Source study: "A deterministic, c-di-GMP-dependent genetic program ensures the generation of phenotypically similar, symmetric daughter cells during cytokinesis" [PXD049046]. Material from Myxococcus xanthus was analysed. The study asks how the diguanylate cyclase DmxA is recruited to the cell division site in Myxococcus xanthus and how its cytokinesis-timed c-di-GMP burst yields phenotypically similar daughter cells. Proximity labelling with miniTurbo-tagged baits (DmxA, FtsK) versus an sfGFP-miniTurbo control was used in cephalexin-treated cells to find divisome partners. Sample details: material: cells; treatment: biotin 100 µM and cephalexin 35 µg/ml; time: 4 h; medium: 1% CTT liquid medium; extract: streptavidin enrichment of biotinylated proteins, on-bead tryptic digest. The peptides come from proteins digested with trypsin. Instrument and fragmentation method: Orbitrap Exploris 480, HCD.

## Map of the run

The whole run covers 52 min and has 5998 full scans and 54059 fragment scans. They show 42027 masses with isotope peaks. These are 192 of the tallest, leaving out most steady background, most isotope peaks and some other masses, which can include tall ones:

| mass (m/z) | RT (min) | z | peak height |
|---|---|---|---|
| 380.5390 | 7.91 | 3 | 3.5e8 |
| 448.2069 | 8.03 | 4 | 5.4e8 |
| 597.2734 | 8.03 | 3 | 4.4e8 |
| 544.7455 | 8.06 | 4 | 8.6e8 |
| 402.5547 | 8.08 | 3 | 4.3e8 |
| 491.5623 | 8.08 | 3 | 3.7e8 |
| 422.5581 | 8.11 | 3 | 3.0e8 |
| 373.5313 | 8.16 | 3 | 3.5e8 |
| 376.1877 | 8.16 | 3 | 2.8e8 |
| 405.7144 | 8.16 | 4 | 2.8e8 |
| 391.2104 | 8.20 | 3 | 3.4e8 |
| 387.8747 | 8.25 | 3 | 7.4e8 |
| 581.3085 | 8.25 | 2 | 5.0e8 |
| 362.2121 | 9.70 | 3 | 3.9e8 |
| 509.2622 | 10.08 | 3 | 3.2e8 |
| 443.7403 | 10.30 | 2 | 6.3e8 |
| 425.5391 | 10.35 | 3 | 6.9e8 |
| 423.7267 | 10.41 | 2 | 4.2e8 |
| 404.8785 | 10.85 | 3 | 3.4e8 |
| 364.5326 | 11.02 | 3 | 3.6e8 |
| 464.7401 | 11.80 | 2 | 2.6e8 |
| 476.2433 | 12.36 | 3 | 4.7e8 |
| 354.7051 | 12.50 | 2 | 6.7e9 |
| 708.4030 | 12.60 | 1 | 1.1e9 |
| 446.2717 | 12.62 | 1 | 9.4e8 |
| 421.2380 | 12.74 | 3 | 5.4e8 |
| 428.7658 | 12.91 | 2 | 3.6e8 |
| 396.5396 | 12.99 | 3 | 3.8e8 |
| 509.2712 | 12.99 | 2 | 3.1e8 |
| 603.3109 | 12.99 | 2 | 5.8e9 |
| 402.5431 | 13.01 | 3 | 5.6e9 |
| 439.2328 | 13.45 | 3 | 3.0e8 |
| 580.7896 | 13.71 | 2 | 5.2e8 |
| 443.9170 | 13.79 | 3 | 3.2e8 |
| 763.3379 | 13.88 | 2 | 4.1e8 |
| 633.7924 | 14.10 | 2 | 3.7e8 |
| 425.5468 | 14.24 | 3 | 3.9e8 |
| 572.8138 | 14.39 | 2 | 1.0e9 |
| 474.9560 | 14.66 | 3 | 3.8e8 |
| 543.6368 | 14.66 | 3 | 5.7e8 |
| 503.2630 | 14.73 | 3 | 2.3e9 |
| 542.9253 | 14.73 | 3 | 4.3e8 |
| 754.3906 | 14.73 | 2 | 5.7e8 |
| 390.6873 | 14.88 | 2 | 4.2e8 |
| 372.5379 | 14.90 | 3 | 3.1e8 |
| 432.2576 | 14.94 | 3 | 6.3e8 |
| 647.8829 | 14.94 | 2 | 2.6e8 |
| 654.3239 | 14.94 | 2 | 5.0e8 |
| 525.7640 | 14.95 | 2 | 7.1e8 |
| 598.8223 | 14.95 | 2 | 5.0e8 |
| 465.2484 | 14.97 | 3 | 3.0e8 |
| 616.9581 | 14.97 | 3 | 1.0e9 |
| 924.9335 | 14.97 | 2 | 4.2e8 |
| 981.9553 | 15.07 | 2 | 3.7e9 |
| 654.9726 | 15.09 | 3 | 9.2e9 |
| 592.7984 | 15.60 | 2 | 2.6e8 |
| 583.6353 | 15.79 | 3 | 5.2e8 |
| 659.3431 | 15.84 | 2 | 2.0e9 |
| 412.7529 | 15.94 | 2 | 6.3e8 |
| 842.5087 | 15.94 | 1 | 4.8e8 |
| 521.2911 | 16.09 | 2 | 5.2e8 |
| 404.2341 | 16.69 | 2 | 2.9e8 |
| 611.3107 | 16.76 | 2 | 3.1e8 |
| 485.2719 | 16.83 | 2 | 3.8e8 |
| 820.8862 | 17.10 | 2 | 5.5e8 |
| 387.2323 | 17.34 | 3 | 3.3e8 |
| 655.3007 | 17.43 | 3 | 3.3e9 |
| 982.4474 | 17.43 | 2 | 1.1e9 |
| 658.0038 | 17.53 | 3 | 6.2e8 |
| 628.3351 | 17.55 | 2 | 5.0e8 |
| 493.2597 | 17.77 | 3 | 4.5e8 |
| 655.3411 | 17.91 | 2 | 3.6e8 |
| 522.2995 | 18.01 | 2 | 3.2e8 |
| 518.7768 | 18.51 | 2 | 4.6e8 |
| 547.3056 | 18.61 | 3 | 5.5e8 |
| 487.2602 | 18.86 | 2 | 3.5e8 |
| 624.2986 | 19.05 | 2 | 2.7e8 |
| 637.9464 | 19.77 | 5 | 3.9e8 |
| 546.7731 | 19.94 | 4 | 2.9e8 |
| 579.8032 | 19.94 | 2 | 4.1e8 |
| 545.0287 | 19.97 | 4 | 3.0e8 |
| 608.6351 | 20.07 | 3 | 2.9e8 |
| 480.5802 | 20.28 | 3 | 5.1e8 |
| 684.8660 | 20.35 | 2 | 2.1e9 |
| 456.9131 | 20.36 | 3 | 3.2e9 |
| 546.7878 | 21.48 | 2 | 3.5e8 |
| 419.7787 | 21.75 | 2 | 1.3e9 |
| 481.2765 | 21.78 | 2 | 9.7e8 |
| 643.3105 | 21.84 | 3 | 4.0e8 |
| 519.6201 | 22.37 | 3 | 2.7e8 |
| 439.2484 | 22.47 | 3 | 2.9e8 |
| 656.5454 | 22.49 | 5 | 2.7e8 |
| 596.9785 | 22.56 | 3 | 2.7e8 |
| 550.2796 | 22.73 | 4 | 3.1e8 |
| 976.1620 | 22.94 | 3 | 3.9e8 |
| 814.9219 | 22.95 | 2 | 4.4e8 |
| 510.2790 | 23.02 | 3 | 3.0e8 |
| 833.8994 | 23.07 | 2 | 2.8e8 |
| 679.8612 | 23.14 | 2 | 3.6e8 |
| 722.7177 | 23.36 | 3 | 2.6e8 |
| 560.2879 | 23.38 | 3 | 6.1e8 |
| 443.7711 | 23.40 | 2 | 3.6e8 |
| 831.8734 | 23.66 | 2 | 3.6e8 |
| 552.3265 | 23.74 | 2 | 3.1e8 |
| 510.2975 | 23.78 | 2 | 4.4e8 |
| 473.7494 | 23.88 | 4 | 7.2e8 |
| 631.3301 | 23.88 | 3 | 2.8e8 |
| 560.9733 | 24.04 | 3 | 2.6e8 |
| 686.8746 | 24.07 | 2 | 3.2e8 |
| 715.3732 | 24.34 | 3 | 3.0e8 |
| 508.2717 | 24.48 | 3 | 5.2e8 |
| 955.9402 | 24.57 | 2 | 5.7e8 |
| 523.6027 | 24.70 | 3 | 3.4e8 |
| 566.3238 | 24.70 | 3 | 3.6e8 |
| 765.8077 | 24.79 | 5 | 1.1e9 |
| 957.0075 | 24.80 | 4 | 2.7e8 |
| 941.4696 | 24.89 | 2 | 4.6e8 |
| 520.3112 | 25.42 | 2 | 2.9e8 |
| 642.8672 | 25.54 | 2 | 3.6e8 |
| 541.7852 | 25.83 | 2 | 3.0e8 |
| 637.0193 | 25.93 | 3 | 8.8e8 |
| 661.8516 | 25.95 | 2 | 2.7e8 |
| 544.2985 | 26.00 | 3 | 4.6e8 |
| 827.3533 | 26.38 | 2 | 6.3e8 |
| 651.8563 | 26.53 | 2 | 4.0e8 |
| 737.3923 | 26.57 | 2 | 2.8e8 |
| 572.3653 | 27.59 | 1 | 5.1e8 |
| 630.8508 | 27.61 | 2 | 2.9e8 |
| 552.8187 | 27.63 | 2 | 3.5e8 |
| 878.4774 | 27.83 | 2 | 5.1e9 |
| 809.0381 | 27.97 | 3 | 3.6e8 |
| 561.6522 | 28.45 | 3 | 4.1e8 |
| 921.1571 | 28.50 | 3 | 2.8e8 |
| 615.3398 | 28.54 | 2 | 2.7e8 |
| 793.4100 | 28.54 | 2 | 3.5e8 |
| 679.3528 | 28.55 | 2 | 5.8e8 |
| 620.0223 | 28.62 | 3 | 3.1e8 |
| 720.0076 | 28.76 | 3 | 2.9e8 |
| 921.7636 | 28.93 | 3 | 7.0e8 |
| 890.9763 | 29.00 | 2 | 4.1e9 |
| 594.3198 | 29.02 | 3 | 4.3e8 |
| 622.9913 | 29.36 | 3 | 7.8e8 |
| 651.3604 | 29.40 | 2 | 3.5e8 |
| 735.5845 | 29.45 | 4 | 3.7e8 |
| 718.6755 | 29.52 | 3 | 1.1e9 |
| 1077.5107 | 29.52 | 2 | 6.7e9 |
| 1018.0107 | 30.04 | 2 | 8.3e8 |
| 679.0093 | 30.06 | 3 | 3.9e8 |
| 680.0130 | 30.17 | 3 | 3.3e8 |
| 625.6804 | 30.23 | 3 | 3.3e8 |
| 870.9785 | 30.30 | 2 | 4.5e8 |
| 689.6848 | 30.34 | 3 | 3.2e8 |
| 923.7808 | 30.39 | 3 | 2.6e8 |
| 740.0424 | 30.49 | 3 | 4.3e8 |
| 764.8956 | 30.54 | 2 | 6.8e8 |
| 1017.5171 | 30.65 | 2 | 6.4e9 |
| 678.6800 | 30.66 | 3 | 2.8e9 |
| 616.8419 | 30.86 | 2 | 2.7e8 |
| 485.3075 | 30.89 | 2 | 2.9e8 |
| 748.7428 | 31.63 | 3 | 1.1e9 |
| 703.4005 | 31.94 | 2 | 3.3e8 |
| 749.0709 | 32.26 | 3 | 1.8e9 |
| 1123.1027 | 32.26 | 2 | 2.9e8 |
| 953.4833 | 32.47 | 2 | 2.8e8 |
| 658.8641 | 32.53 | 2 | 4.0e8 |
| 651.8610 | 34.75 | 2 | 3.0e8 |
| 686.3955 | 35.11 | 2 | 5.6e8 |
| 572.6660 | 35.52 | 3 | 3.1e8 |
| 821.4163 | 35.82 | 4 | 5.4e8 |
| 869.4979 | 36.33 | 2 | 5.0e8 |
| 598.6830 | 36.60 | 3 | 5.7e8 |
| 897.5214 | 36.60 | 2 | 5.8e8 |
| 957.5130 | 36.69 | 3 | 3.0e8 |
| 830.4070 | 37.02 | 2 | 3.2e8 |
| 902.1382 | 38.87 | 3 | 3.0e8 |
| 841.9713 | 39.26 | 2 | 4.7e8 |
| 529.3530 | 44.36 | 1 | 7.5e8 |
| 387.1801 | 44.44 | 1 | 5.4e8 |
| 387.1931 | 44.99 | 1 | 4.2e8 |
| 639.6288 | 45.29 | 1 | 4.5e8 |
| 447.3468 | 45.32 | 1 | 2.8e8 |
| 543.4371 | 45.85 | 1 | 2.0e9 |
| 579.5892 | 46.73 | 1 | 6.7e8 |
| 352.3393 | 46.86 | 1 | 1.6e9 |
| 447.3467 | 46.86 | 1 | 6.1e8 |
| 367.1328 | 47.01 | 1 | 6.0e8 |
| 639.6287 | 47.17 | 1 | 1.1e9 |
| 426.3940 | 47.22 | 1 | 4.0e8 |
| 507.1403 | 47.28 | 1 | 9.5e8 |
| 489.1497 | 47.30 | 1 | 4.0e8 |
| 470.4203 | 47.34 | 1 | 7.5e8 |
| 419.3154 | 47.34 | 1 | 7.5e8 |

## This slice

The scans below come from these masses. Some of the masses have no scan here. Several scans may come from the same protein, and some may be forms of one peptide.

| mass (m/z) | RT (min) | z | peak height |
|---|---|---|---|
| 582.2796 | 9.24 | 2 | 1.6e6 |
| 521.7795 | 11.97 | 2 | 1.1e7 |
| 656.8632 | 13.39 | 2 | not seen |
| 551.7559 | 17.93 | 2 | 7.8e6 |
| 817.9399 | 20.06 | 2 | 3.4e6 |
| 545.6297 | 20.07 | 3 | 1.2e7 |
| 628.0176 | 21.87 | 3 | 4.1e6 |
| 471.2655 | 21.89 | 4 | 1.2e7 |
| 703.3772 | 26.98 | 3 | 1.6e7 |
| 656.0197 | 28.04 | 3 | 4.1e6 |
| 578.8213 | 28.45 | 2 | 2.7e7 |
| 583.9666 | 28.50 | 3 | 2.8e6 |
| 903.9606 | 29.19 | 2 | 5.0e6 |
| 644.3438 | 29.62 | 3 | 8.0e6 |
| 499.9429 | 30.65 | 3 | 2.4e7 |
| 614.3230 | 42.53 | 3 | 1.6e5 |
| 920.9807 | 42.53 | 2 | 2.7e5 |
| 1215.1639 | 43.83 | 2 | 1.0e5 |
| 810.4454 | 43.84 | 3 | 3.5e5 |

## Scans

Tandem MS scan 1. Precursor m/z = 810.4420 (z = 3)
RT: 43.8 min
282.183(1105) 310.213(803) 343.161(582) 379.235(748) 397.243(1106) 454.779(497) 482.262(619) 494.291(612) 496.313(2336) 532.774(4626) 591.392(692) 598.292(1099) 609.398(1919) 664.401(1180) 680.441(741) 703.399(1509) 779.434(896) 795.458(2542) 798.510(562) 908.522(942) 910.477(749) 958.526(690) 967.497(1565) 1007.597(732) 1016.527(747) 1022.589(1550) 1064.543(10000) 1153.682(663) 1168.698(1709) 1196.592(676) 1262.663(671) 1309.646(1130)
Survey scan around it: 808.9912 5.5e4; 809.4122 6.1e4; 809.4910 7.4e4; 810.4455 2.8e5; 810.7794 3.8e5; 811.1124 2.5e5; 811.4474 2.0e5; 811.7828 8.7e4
Fragment ions:
  310.213 b3
  343.161 int. DIN
  397.243 int. PVSL
  494.291 y4
  496.313 b5
  532.774 y10 2+
  591.392 b6-H2O
  598.292 y11 2+
  609.398 b6
  664.401 y6
  779.434 y7
  910.477 y8
  967.497 y9
  1007.597 b10
  1064.543 y10
  1309.646 y12
Best hit: LVPVSLVIADINMPGMDGITFVK
Conf.: 0.99
Also possible: none
From: Response regulator (BHS09_30180, A0A4Y6D2A8)

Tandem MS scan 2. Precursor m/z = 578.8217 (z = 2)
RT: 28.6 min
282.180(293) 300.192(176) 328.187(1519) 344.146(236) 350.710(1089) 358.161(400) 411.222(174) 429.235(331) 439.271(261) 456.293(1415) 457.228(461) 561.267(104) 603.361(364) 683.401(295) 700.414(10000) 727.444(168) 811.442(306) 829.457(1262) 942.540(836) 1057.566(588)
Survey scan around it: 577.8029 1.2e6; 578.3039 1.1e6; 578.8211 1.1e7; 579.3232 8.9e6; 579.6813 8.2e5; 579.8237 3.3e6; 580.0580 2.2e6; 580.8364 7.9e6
Fragment ions:
  282.180 int. PAL
  300.192 a3
  328.187 b3
  350.710 y6 2+
  358.161 int. DLE
  429.235 a4
  439.271 y4-NH3
  456.293 y4
  457.228 b4
  603.361 y5
  700.414 y6
  811.442 y7-H2O
  829.457 y7
  942.540 y8
  1057.566 y9
Best hit: VDLEPFPALR
Conf.: 0.99
Also possible: none
From: Glutathione S-transferase (gst, Q1CZB6)

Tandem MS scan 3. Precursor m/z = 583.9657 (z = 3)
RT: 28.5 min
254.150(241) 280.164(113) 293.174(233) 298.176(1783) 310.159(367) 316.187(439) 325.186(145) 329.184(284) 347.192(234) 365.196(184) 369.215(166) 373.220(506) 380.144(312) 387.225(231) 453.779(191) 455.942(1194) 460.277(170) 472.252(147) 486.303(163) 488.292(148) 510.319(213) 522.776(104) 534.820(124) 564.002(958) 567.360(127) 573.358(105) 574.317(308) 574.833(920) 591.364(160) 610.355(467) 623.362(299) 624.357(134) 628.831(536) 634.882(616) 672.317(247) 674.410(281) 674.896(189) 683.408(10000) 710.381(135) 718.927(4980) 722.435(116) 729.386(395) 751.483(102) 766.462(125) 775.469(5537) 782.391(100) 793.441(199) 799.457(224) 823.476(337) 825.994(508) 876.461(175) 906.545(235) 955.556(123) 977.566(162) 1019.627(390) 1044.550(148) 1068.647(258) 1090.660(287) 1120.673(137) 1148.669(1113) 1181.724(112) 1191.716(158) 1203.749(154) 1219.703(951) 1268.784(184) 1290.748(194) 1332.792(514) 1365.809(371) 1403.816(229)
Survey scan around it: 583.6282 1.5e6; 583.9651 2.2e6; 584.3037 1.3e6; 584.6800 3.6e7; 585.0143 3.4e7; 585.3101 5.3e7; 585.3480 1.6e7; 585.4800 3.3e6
Fragment ions: none
Best hit: not identified

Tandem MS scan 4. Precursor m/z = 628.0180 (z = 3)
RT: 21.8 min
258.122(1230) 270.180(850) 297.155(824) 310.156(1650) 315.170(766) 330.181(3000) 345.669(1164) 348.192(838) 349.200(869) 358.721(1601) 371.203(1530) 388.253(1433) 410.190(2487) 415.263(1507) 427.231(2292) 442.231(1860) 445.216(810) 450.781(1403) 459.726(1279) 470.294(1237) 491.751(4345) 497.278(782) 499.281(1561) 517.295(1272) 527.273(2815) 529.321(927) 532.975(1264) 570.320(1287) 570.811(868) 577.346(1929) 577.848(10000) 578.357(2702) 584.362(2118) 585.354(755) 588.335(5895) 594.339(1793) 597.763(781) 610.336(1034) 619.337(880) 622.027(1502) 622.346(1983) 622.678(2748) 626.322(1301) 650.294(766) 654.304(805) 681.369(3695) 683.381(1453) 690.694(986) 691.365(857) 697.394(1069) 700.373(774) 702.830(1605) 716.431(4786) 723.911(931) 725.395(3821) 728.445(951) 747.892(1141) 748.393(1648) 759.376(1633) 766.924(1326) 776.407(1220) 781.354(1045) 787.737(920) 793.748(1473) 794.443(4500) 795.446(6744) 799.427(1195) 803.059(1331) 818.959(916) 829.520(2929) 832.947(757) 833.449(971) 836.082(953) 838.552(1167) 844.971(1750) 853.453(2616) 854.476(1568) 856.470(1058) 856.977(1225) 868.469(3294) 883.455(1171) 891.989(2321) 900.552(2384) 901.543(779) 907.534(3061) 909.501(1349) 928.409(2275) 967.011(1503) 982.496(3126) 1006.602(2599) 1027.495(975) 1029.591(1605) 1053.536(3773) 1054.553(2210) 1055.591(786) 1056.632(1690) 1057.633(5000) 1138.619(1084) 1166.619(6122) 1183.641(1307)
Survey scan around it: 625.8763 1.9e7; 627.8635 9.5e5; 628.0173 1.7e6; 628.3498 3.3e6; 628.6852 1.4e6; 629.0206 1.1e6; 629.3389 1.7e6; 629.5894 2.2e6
Fragment ions:
  358.721 y7 2+
  388.253 y4
  415.263 y8 2+
  427.231 b8 2+
  442.231 int. QEAL
  450.781 y9 2+
  491.751 b9 2+
  499.281 y5-H2O
  517.295 y5
  527.273 b10 2+
  532.975 y15 3+
  570.320 y6-H2O
  570.811 y11-NH3 2+
  588.335 y6
  622.346 prec-NH3 3+
  622.678 prec-NH3 3+ isotope
  626.322 b6
  683.381 b13 2+
  716.431 y7
  725.395 b7
  747.892 b14 2+
  748.393 b14 2+ isotope
  776.407 b15 2+
  829.520 y8
  832.947 b16 2+
  833.449 b16 2+ isotope
  853.453 b8
  856.470 y16 2+
  856.977 y16 2+ isotope
  868.469 b17 2+
  891.989 y17 2+
  900.552 y9
  982.496 b9
  1029.591 y10
  1053.536 b10
  1138.619 a11
  1166.619 b11
Best hit: VADRPSVQEALKAEGLAK
Conf.: 0.99
Also possible: none
From: Glutathione S-transferase (gst, Q1CZB6)
Looks chimeric with: FTVLISPHVNK, 2+, precursor 627.86. Ions: b3 348.192, y5 594.339, y6 681.369, y8 907.534, y9 1006.602

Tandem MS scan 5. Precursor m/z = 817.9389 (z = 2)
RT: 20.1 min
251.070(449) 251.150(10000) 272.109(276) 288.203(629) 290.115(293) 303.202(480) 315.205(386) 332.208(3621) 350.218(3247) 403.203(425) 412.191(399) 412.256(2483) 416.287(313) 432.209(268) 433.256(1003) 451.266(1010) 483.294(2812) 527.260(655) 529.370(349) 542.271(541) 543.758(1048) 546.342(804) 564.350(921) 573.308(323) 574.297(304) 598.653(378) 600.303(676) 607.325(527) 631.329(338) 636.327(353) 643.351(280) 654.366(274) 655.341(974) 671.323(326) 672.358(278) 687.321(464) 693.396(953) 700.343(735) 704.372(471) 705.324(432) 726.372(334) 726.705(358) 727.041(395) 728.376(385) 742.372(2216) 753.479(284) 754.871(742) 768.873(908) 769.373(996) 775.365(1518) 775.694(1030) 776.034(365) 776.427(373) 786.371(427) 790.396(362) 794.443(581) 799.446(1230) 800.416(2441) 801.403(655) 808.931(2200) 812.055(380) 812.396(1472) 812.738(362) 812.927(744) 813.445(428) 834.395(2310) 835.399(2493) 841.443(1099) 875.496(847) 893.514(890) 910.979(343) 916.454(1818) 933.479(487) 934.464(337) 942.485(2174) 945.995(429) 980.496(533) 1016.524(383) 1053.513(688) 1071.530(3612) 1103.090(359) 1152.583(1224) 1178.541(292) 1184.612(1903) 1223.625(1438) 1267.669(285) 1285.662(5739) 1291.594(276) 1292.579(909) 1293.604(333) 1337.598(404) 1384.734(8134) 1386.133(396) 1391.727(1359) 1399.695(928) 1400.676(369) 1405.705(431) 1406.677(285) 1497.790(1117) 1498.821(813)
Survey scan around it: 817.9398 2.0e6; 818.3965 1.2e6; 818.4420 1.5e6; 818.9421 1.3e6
Fragment ions:
  251.150 b2
  315.205 y3
  332.208 b3-H2O
  350.218 b3
  412.256 y4
  433.256 b4-H2O
  451.266 b4
  483.294 y5
  527.260 y11-H2O 2+
  546.342 b5-H2O
  564.350 b5
  655.341 y7
  693.396 b6
  742.372 y8
  776.427 b7-H2O
  794.443 b7
  808.931 prec-H2O 2+
  841.443 y9
  875.496 b8-H2O
  893.514 b8
  942.485 y10
  1053.513 y11-H2O
  1071.530 y11
  1152.583 b11
  1184.612 y12
  1223.625 b12
  1267.669 y13-H2O
  1285.662 y13
  1384.734 y14
  1391.727 b14
Best hit: HLVTLETVSGDAPAPK
Conf.: 0.99
Also possible: none
From: Large ribosomal subunit protein uL30 (rpmD, Q1D757)

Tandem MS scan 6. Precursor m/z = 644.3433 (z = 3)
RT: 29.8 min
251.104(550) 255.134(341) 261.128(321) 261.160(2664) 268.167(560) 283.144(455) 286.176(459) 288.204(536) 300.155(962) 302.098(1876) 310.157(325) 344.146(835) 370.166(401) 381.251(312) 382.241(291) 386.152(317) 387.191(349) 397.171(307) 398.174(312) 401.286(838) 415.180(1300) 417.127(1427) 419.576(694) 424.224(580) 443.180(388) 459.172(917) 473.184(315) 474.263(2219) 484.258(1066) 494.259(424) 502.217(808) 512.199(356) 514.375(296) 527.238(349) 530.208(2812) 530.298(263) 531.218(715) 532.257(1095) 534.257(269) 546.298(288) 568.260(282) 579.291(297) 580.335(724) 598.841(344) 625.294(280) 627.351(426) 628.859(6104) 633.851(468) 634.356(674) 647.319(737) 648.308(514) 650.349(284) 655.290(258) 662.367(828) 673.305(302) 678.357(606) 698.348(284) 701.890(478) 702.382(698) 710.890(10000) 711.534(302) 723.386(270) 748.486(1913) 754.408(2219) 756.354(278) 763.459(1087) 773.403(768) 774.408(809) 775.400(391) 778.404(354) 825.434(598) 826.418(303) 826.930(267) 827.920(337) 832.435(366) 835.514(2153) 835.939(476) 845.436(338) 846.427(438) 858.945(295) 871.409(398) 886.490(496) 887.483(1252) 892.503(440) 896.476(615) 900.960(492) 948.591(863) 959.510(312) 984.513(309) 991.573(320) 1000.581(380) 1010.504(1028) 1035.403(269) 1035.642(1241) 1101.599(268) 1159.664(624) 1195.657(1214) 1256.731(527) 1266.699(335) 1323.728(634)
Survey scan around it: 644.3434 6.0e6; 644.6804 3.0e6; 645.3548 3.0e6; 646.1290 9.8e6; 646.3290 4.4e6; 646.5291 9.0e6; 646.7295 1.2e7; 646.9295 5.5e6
Fragment ions:
  261.160 b2
  288.204 y2
  386.152 int. PGAC(cam)
  398.174 int. FYS
  401.286 y3
  424.224 b3
  473.184 int. PGAC(cam)S
  514.375 y4
  633.851 y11 2+
  634.356 y11 2+ isotope
  647.319 b6-H2O
  662.367 y12 2+
  701.890 y13-H2O 2+
  702.382 y13-NH3 2+
  710.890 y13 2+
  748.486 y6
  754.408 y14 2+
  826.930 y15-H2O 2+
  835.514 y7
  835.939 y15 2+
  900.960 y16-NH3 2+
  948.591 y8
  1035.642 y9
  1195.657 y10
  1266.699 y11
  1323.728 y12
Best hit: LFYSPGAC(cam)SLSPHIILR
Conf.: 0.99
Also possible: none
From: Glutathione S-transferase (gst, Q1CZB6)

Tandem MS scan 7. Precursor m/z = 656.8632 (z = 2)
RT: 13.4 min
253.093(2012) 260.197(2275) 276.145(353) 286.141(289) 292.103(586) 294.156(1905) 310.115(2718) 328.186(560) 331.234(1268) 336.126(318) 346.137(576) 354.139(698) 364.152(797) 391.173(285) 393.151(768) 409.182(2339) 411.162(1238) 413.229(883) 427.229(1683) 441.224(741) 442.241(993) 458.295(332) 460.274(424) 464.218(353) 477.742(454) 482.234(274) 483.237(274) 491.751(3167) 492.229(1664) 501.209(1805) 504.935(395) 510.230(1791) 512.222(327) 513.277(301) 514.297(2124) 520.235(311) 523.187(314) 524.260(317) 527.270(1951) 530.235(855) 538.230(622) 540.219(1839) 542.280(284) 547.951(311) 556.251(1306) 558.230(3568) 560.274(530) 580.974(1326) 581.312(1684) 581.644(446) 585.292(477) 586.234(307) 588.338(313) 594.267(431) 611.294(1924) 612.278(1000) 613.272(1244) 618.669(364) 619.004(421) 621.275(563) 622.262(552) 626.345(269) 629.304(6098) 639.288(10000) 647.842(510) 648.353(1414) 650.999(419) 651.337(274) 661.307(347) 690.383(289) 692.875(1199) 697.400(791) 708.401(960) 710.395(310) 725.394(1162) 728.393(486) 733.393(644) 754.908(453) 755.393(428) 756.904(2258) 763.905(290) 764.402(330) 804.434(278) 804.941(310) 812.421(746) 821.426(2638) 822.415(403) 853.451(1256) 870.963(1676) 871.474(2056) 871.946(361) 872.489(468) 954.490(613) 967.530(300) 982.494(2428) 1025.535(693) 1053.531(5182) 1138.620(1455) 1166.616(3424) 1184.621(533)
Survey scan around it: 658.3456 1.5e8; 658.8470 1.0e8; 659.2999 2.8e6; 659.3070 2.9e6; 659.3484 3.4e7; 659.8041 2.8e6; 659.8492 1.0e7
Compared with scan 4, the neutral mass is about 569.32 Da lighter. The peaks in common include that scan's b7, b8, b8 2+, b9, b9 2+, b10, b10 2+ and b11. Moved by the same mass: that scan's y8 to 260.197 (y2 here), y9 to 331.234 (y3 here), y10 to 460.274 (y4 here).
Fragment ions:
  260.197 y2
  286.141 b3
  331.234 y3
  427.229 b8 2+
  442.241 b4
  460.274 y4
  483.237 b9-NH3 2+
  491.751 b9 2+
  514.297 y9 2+
  527.270 b10 2+
  588.338 y5
  648.353 prec-NH3 2+
  697.400 a7
  725.394 b7
  853.451 b8
  982.494 b9
  1025.535 a10
  1053.531 b10
  1138.620 a11
  1166.616 b11
Best hit: VADRPSVQEALK
Conf.: 0.99
Also possible: none
From: Glutathione S-transferase (gst, Q1CZB6)

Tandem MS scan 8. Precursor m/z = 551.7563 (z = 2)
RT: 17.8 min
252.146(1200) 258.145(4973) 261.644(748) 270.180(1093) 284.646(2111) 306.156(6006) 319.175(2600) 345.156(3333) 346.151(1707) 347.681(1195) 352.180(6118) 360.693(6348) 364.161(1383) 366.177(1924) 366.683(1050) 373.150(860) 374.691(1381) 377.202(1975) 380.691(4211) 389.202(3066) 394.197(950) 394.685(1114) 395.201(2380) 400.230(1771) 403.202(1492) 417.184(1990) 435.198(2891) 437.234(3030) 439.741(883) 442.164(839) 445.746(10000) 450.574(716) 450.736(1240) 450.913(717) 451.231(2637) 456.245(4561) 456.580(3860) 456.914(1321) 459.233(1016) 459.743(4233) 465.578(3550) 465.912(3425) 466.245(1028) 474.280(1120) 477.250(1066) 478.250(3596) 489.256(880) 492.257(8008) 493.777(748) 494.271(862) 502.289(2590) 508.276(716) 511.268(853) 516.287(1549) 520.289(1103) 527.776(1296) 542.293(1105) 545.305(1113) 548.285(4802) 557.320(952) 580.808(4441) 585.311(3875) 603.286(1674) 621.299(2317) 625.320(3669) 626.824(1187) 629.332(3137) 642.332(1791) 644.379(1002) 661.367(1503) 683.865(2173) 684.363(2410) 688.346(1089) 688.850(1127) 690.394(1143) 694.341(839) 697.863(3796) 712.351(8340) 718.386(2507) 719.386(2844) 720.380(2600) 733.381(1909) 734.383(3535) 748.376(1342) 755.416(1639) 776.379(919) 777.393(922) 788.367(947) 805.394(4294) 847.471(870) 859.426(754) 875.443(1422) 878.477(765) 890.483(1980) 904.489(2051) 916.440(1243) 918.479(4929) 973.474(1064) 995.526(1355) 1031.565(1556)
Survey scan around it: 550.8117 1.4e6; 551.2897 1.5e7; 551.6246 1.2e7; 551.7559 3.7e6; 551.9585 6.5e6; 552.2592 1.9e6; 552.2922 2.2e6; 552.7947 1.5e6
Fragment ions:
  258.145 y2-H2O
  373.150 b4-H2O
  377.202 y3
  478.250 y4
  625.320 y5
  694.341 y6-H2O
  712.351 y6
  859.426 y7
  916.440 y8
Best hit: EGGFSFTTEK
Conf.: 0.90
Also possible: none
From: Glutathione S-transferase (gst, Q1CZB6)

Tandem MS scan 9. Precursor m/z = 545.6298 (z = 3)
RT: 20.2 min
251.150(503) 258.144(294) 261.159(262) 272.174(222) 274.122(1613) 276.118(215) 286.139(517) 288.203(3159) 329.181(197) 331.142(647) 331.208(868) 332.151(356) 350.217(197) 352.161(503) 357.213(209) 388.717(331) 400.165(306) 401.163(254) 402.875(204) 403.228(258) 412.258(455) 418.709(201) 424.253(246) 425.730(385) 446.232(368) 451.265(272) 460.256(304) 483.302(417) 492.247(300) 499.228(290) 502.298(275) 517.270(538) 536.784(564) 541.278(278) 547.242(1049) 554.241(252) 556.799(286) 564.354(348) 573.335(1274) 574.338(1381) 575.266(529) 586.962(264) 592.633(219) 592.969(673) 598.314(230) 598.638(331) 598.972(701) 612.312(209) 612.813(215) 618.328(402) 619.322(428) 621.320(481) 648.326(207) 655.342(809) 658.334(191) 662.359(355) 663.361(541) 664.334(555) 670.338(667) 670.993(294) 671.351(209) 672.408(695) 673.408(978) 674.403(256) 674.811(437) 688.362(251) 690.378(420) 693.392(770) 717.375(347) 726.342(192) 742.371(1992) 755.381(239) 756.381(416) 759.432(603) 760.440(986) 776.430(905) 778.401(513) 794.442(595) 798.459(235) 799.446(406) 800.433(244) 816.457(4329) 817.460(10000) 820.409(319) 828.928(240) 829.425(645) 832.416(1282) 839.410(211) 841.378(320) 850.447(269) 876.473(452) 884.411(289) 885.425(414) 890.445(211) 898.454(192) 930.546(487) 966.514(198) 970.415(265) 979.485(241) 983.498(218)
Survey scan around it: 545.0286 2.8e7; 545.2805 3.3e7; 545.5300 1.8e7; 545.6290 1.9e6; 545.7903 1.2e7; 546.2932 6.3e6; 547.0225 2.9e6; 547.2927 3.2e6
The same neutral mass as scan 5, at another charge and at about the same time. Recurring here: scan 5's b4, b5, b6, b7, y4, y5, y7 and y8.
Fragment ions:
  251.150 b2
  350.217 b3
  388.717 b7-H2O 2+
  412.258 y4
  451.265 b4
  483.302 y5
  564.354 b5
  598.314 y6
  612.312 b12 2+
  612.813 b12 2+ isotope
  655.342 y7
  693.392 b6
  742.371 y8
  776.430 b7-H2O
  794.442 b7
Best hit: HLVTLETVSGDAPAPK
Conf.: 0.90
Also possible: none
From: Large ribosomal subunit protein uL30 (rpmD, Q1D757)
Looks chimeric with: GIDVHTGSAVEKVEHTADGVR, 4+, precursor 545.03. Ions: b3 286.139, y3 331.208, y4 446.232, y5 517.270, y7 755.381

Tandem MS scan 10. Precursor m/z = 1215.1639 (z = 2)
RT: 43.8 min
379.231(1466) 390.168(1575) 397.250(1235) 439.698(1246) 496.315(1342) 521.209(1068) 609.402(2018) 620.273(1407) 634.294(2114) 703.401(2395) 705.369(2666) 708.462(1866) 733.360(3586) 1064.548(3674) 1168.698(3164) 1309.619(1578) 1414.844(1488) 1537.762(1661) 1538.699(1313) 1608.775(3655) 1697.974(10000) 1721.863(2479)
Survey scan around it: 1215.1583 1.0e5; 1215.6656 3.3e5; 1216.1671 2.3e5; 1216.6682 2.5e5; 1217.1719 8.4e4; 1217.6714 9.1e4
The same neutral mass as scan 1, in a different charge state and at about the same time. Shared peaks include that scan's b5, b6, y10 and y12.
Fragment ions:
  496.315 b5
  609.402 b6
  708.462 b7
  1064.548 y10
  1309.619 y12
  1537.762 y14
  1608.775 y15
  1721.863 y16
Best hit: LVPVSLVIADINMPGMDGITFVK
Conf.: 0.90
Also possible: none
From: Response regulator (BHS09_30180, A0A4Y6D2A8)

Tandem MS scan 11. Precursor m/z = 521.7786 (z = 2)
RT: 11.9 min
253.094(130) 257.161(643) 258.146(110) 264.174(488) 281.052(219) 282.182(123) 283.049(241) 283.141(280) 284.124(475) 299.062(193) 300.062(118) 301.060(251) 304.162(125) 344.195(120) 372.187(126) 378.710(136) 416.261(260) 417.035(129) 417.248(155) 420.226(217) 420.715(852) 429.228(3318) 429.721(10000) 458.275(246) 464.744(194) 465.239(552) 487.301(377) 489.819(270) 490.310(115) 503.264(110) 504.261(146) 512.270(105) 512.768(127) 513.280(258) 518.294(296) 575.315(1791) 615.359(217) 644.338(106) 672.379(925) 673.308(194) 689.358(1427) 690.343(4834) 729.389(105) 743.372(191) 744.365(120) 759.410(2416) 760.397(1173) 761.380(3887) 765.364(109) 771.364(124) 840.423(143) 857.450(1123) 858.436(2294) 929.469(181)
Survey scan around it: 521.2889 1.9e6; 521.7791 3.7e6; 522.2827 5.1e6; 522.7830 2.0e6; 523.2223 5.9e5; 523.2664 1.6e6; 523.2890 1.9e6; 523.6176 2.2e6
Fragment ions:
  264.174 b3-H2O
  282.182 b3
  284.124 int. PAN(deam)
  304.162 y2
  372.187 y7-H2O 2+
  417.248 y3
  420.715 y8-H2O 2+
  429.721 y8 2+
  465.239 y9 2+
  518.294 y4
  575.315 y5
  690.343 y6
  743.372 y7-H2O
  761.380 y7
  840.423 y8-H2O
  858.436 y8
  929.469 y9
Best hit: LAPAN(deam)GTLER
Conf.: 0.98
Also possible: none
From: Glutathione S-transferase (gst, Q1CZB6)

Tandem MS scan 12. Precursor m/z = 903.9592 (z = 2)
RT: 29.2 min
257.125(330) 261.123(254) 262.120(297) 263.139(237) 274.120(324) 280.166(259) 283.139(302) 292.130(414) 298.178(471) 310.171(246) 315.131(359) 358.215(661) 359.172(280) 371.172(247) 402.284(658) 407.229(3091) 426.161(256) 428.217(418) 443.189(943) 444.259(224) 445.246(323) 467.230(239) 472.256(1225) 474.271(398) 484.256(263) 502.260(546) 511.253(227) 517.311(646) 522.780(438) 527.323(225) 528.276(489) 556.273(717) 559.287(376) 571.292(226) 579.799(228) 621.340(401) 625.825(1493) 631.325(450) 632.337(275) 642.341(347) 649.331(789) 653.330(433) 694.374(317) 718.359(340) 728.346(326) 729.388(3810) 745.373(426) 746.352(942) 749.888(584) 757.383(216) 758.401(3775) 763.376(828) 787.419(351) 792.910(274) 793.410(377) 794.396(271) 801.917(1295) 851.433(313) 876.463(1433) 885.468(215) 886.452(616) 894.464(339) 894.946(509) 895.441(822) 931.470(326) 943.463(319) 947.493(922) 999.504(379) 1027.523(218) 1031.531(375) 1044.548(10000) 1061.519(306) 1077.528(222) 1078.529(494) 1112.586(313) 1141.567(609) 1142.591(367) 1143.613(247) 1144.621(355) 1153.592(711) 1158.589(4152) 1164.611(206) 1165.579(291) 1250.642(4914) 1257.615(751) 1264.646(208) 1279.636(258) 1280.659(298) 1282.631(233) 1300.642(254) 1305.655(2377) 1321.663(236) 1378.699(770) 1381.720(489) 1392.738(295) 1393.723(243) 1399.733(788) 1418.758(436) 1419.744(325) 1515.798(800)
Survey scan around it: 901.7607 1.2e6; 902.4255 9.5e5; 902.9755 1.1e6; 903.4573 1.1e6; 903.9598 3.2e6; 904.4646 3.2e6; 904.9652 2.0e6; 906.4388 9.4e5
Fragment ions:
  262.120 int. FN
  274.120 b3-H2O
  280.166 int. SPL-H2O
  283.139 int. NPA
  292.130 b3
  298.178 int. SPL
  358.215 int. PLF
  359.172 int. FNP
  371.172 b4-H2O
  402.284 y3
  445.246 int. FSPL
  472.256 int. PLFN
  474.271 a5
  484.256 b5-H2O
  502.260 b5
  517.311 y4
  522.780 y9 2+
  571.292 y10-NH3 2+
  579.799 y10 2+
  621.340 a6
  631.325 b6-H2O
  632.337 y5
  649.331 b6
  653.330 y11 2+
  729.388 y6
  745.373 b7-H2O
  746.352 b7-NH3
  749.888 y13-NH3 2+
  758.401 y13 2+
  763.376 b7
  792.910 y14-H2O 2+
  793.410 y14-NH3 2+
  801.917 y14 2+
  876.463 y7
  894.946 prec-H2O 2+
  895.441 prec-NH3 2+
  931.470 b9
  947.493 y8
  1027.523 y9-NH3
  1044.548 y9
  1061.519 b10-NH3
  1078.529 b10
  1141.567 y10-NH3
  1158.589 y10
  1305.655 y11
  1418.758 y12
  1515.798 y13
Best hit: GFSPLFNPAFPDDVKR
Conf.: 0.99
Also possible: none
From: Glutathione S-transferase (gst, Q1CZB6)

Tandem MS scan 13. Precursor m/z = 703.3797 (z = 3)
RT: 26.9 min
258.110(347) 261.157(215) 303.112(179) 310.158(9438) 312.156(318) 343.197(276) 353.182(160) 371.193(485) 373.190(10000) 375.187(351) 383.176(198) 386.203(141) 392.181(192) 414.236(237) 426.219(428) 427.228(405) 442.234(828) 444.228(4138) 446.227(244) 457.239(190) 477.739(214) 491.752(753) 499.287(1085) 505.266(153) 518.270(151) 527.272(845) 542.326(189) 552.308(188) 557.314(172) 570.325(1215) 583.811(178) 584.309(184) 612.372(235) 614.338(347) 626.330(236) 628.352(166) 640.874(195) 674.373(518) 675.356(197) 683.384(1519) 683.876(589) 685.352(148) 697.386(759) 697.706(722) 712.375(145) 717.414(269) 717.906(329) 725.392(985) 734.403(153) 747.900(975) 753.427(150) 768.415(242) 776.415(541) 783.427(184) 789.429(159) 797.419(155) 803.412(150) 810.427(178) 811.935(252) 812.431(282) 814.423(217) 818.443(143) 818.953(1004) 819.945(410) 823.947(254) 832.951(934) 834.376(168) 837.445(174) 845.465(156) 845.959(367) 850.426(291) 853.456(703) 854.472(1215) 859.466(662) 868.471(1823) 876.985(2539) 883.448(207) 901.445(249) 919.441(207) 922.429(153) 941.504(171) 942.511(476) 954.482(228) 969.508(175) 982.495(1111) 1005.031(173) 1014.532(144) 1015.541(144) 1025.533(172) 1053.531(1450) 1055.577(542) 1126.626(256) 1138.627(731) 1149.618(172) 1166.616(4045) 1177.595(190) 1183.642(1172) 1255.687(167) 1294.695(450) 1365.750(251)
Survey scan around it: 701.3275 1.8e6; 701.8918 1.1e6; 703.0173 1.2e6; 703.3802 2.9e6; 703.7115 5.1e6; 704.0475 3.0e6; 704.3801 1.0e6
Fragment ions: none
Best hit: no reliable match

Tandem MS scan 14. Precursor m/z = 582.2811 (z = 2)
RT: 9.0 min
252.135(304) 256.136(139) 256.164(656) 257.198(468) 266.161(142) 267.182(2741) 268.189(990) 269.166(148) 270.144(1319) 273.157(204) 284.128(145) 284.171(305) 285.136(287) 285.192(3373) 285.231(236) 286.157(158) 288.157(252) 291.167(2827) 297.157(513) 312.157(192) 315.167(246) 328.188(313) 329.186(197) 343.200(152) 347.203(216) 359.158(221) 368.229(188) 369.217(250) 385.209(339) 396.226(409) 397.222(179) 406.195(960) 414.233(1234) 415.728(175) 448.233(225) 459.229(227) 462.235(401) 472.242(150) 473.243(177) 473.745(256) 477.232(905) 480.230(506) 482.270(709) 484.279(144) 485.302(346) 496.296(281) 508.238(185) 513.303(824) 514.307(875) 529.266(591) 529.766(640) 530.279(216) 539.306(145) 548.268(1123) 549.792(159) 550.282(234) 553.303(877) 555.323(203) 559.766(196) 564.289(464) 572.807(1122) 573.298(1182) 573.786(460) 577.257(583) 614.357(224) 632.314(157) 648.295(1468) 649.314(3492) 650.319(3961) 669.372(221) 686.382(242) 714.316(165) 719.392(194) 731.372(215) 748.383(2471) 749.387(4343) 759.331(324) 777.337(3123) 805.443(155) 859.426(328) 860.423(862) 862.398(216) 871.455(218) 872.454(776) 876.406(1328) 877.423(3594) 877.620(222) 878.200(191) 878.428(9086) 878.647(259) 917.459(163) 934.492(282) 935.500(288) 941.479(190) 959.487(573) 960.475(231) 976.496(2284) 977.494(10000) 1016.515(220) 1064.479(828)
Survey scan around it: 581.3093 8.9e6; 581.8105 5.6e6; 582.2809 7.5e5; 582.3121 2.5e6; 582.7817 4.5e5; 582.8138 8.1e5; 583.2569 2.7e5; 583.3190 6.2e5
Fragment ions:
  270.144 b3-H2O
  288.157 b3
  347.203 y3
  369.217 b4-H2O
  462.235 y4
  480.230 y9-H2O 2+
  577.257 y5
  648.295 y6
  759.331 y7-H2O
  777.337 y7
  876.406 y8
  1064.479 y10
Best hit: VSTVEADDATR
Conf.: 0.90
Also possible: none
From: Response regulator (BHS09_30180, A0A4Y6D2A8)
Looks chimeric with: GKVEVTAADGSK, 2+, precursor 581.31. Ions: b3 285.192, y3 291.167, y4 406.195, b4 414.233, y5 477.232, b5 513.303, y6 548.268, y7 649.314, y8 748.383, b9 871.455, y9 877.423, y10 976.496

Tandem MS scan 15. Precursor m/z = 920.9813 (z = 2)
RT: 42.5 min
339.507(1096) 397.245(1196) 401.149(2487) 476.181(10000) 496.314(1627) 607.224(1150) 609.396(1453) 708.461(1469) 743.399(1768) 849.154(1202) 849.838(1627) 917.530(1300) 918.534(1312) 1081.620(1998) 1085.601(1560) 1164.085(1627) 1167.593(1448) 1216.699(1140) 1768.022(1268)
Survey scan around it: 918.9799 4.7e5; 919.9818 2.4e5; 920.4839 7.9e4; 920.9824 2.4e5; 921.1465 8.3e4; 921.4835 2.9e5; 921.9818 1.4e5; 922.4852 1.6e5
Compared with scan 1, this peptide measures about 588.36 Da lighter. The peaks in common include that scan's b5 and b6. Shifted by that mass: scan 1's y10 to 476.181 (y5 here).
Fragment ions:
  397.245 int. PVSL
  401.149 int. PGMD
  476.181 y5
  496.314 b5
  607.224 y6
  609.396 b6
  708.461 b7
Best hit: LVPVSLVIADINMPGMDG
Conf.: 0.90
Also possible: none
From: Response regulator (BHS09_30180, A0A4Y6D2A8)

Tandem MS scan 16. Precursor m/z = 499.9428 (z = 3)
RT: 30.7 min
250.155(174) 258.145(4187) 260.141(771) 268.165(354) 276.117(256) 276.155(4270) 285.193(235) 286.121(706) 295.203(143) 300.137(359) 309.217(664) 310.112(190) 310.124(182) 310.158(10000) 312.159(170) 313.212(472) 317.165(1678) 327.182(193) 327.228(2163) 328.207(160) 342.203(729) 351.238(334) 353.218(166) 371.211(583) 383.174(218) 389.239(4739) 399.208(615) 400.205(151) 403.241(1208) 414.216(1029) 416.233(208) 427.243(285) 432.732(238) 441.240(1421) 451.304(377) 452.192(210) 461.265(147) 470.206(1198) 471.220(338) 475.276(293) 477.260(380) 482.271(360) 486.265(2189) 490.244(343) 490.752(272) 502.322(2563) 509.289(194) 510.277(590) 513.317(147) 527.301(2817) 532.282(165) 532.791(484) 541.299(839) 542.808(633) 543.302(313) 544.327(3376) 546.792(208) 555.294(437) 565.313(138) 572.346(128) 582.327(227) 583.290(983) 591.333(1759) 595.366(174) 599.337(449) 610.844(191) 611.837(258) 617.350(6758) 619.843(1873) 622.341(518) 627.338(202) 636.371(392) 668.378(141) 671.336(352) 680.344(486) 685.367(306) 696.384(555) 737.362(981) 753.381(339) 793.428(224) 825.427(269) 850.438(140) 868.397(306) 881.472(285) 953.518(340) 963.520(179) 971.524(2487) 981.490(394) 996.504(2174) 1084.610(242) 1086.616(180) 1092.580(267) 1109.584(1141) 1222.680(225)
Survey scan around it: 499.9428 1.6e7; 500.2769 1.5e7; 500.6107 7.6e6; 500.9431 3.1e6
Fragment ions: none
Best hit: no peptide assigned

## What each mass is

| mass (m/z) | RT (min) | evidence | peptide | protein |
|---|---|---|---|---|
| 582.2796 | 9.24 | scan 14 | VSTVEADDATR | Response regulator (A0A4Y6D2A8) |
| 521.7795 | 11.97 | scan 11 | LAPAN(deam)GTLER | gst |
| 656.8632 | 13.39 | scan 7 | VADRPSVQEALK | gst |
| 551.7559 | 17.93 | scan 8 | EGGFSFTTEK | gst |
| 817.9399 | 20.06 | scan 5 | HLVTLETVSGDAPAPK | rpmD |
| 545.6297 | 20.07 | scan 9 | HLVTLETVSGDAPAPK | rpmD |
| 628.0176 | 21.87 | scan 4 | VADRPSVQEALKAEGLAK | gst |
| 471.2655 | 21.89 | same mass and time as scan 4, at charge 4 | VADRPSVQEALKAEGLAK | gst |
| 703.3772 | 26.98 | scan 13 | unassigned | - |
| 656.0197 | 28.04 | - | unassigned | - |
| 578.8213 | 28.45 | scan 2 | VDLEPFPALR | gst |
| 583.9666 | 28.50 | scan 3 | unassigned | - |
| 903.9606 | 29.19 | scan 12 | GFSPLFNPAFPDDVKR | gst |
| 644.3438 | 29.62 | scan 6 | LFYSPGAC(cam)SLSPHIILR | gst |
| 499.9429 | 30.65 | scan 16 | unassigned | - |
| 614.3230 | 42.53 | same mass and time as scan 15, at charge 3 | LVPVSLVIADINMPGMDG | Response regulator (A0A4Y6D2A8) |
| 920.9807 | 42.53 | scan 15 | LVPVSLVIADINMPGMDG | Response regulator (A0A4Y6D2A8) |
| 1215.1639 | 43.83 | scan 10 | LVPVSLVIADINMPGMDGITFVK | Response regulator (A0A4Y6D2A8) |
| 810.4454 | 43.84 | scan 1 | LVPVSLVIADINMPGMDGITFVK | Response regulator (A0A4Y6D2A8) |

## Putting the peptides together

- Scans 1, 10, 14 and 15: 3 peptides of Response regulator (BHS09_30180, A0A4Y6D2A8). These scans cover residues 30-40 and 47-69 of its 128 residues.
- Scans 2, 4, 6, 7, 8, 11 and 12: 7 peptides of Glutathione S-transferase (gst, Q1CZB6). These scans cover residues 3-29, 82-91, 108-123, 170-179 and 185-202 of its 202 residues.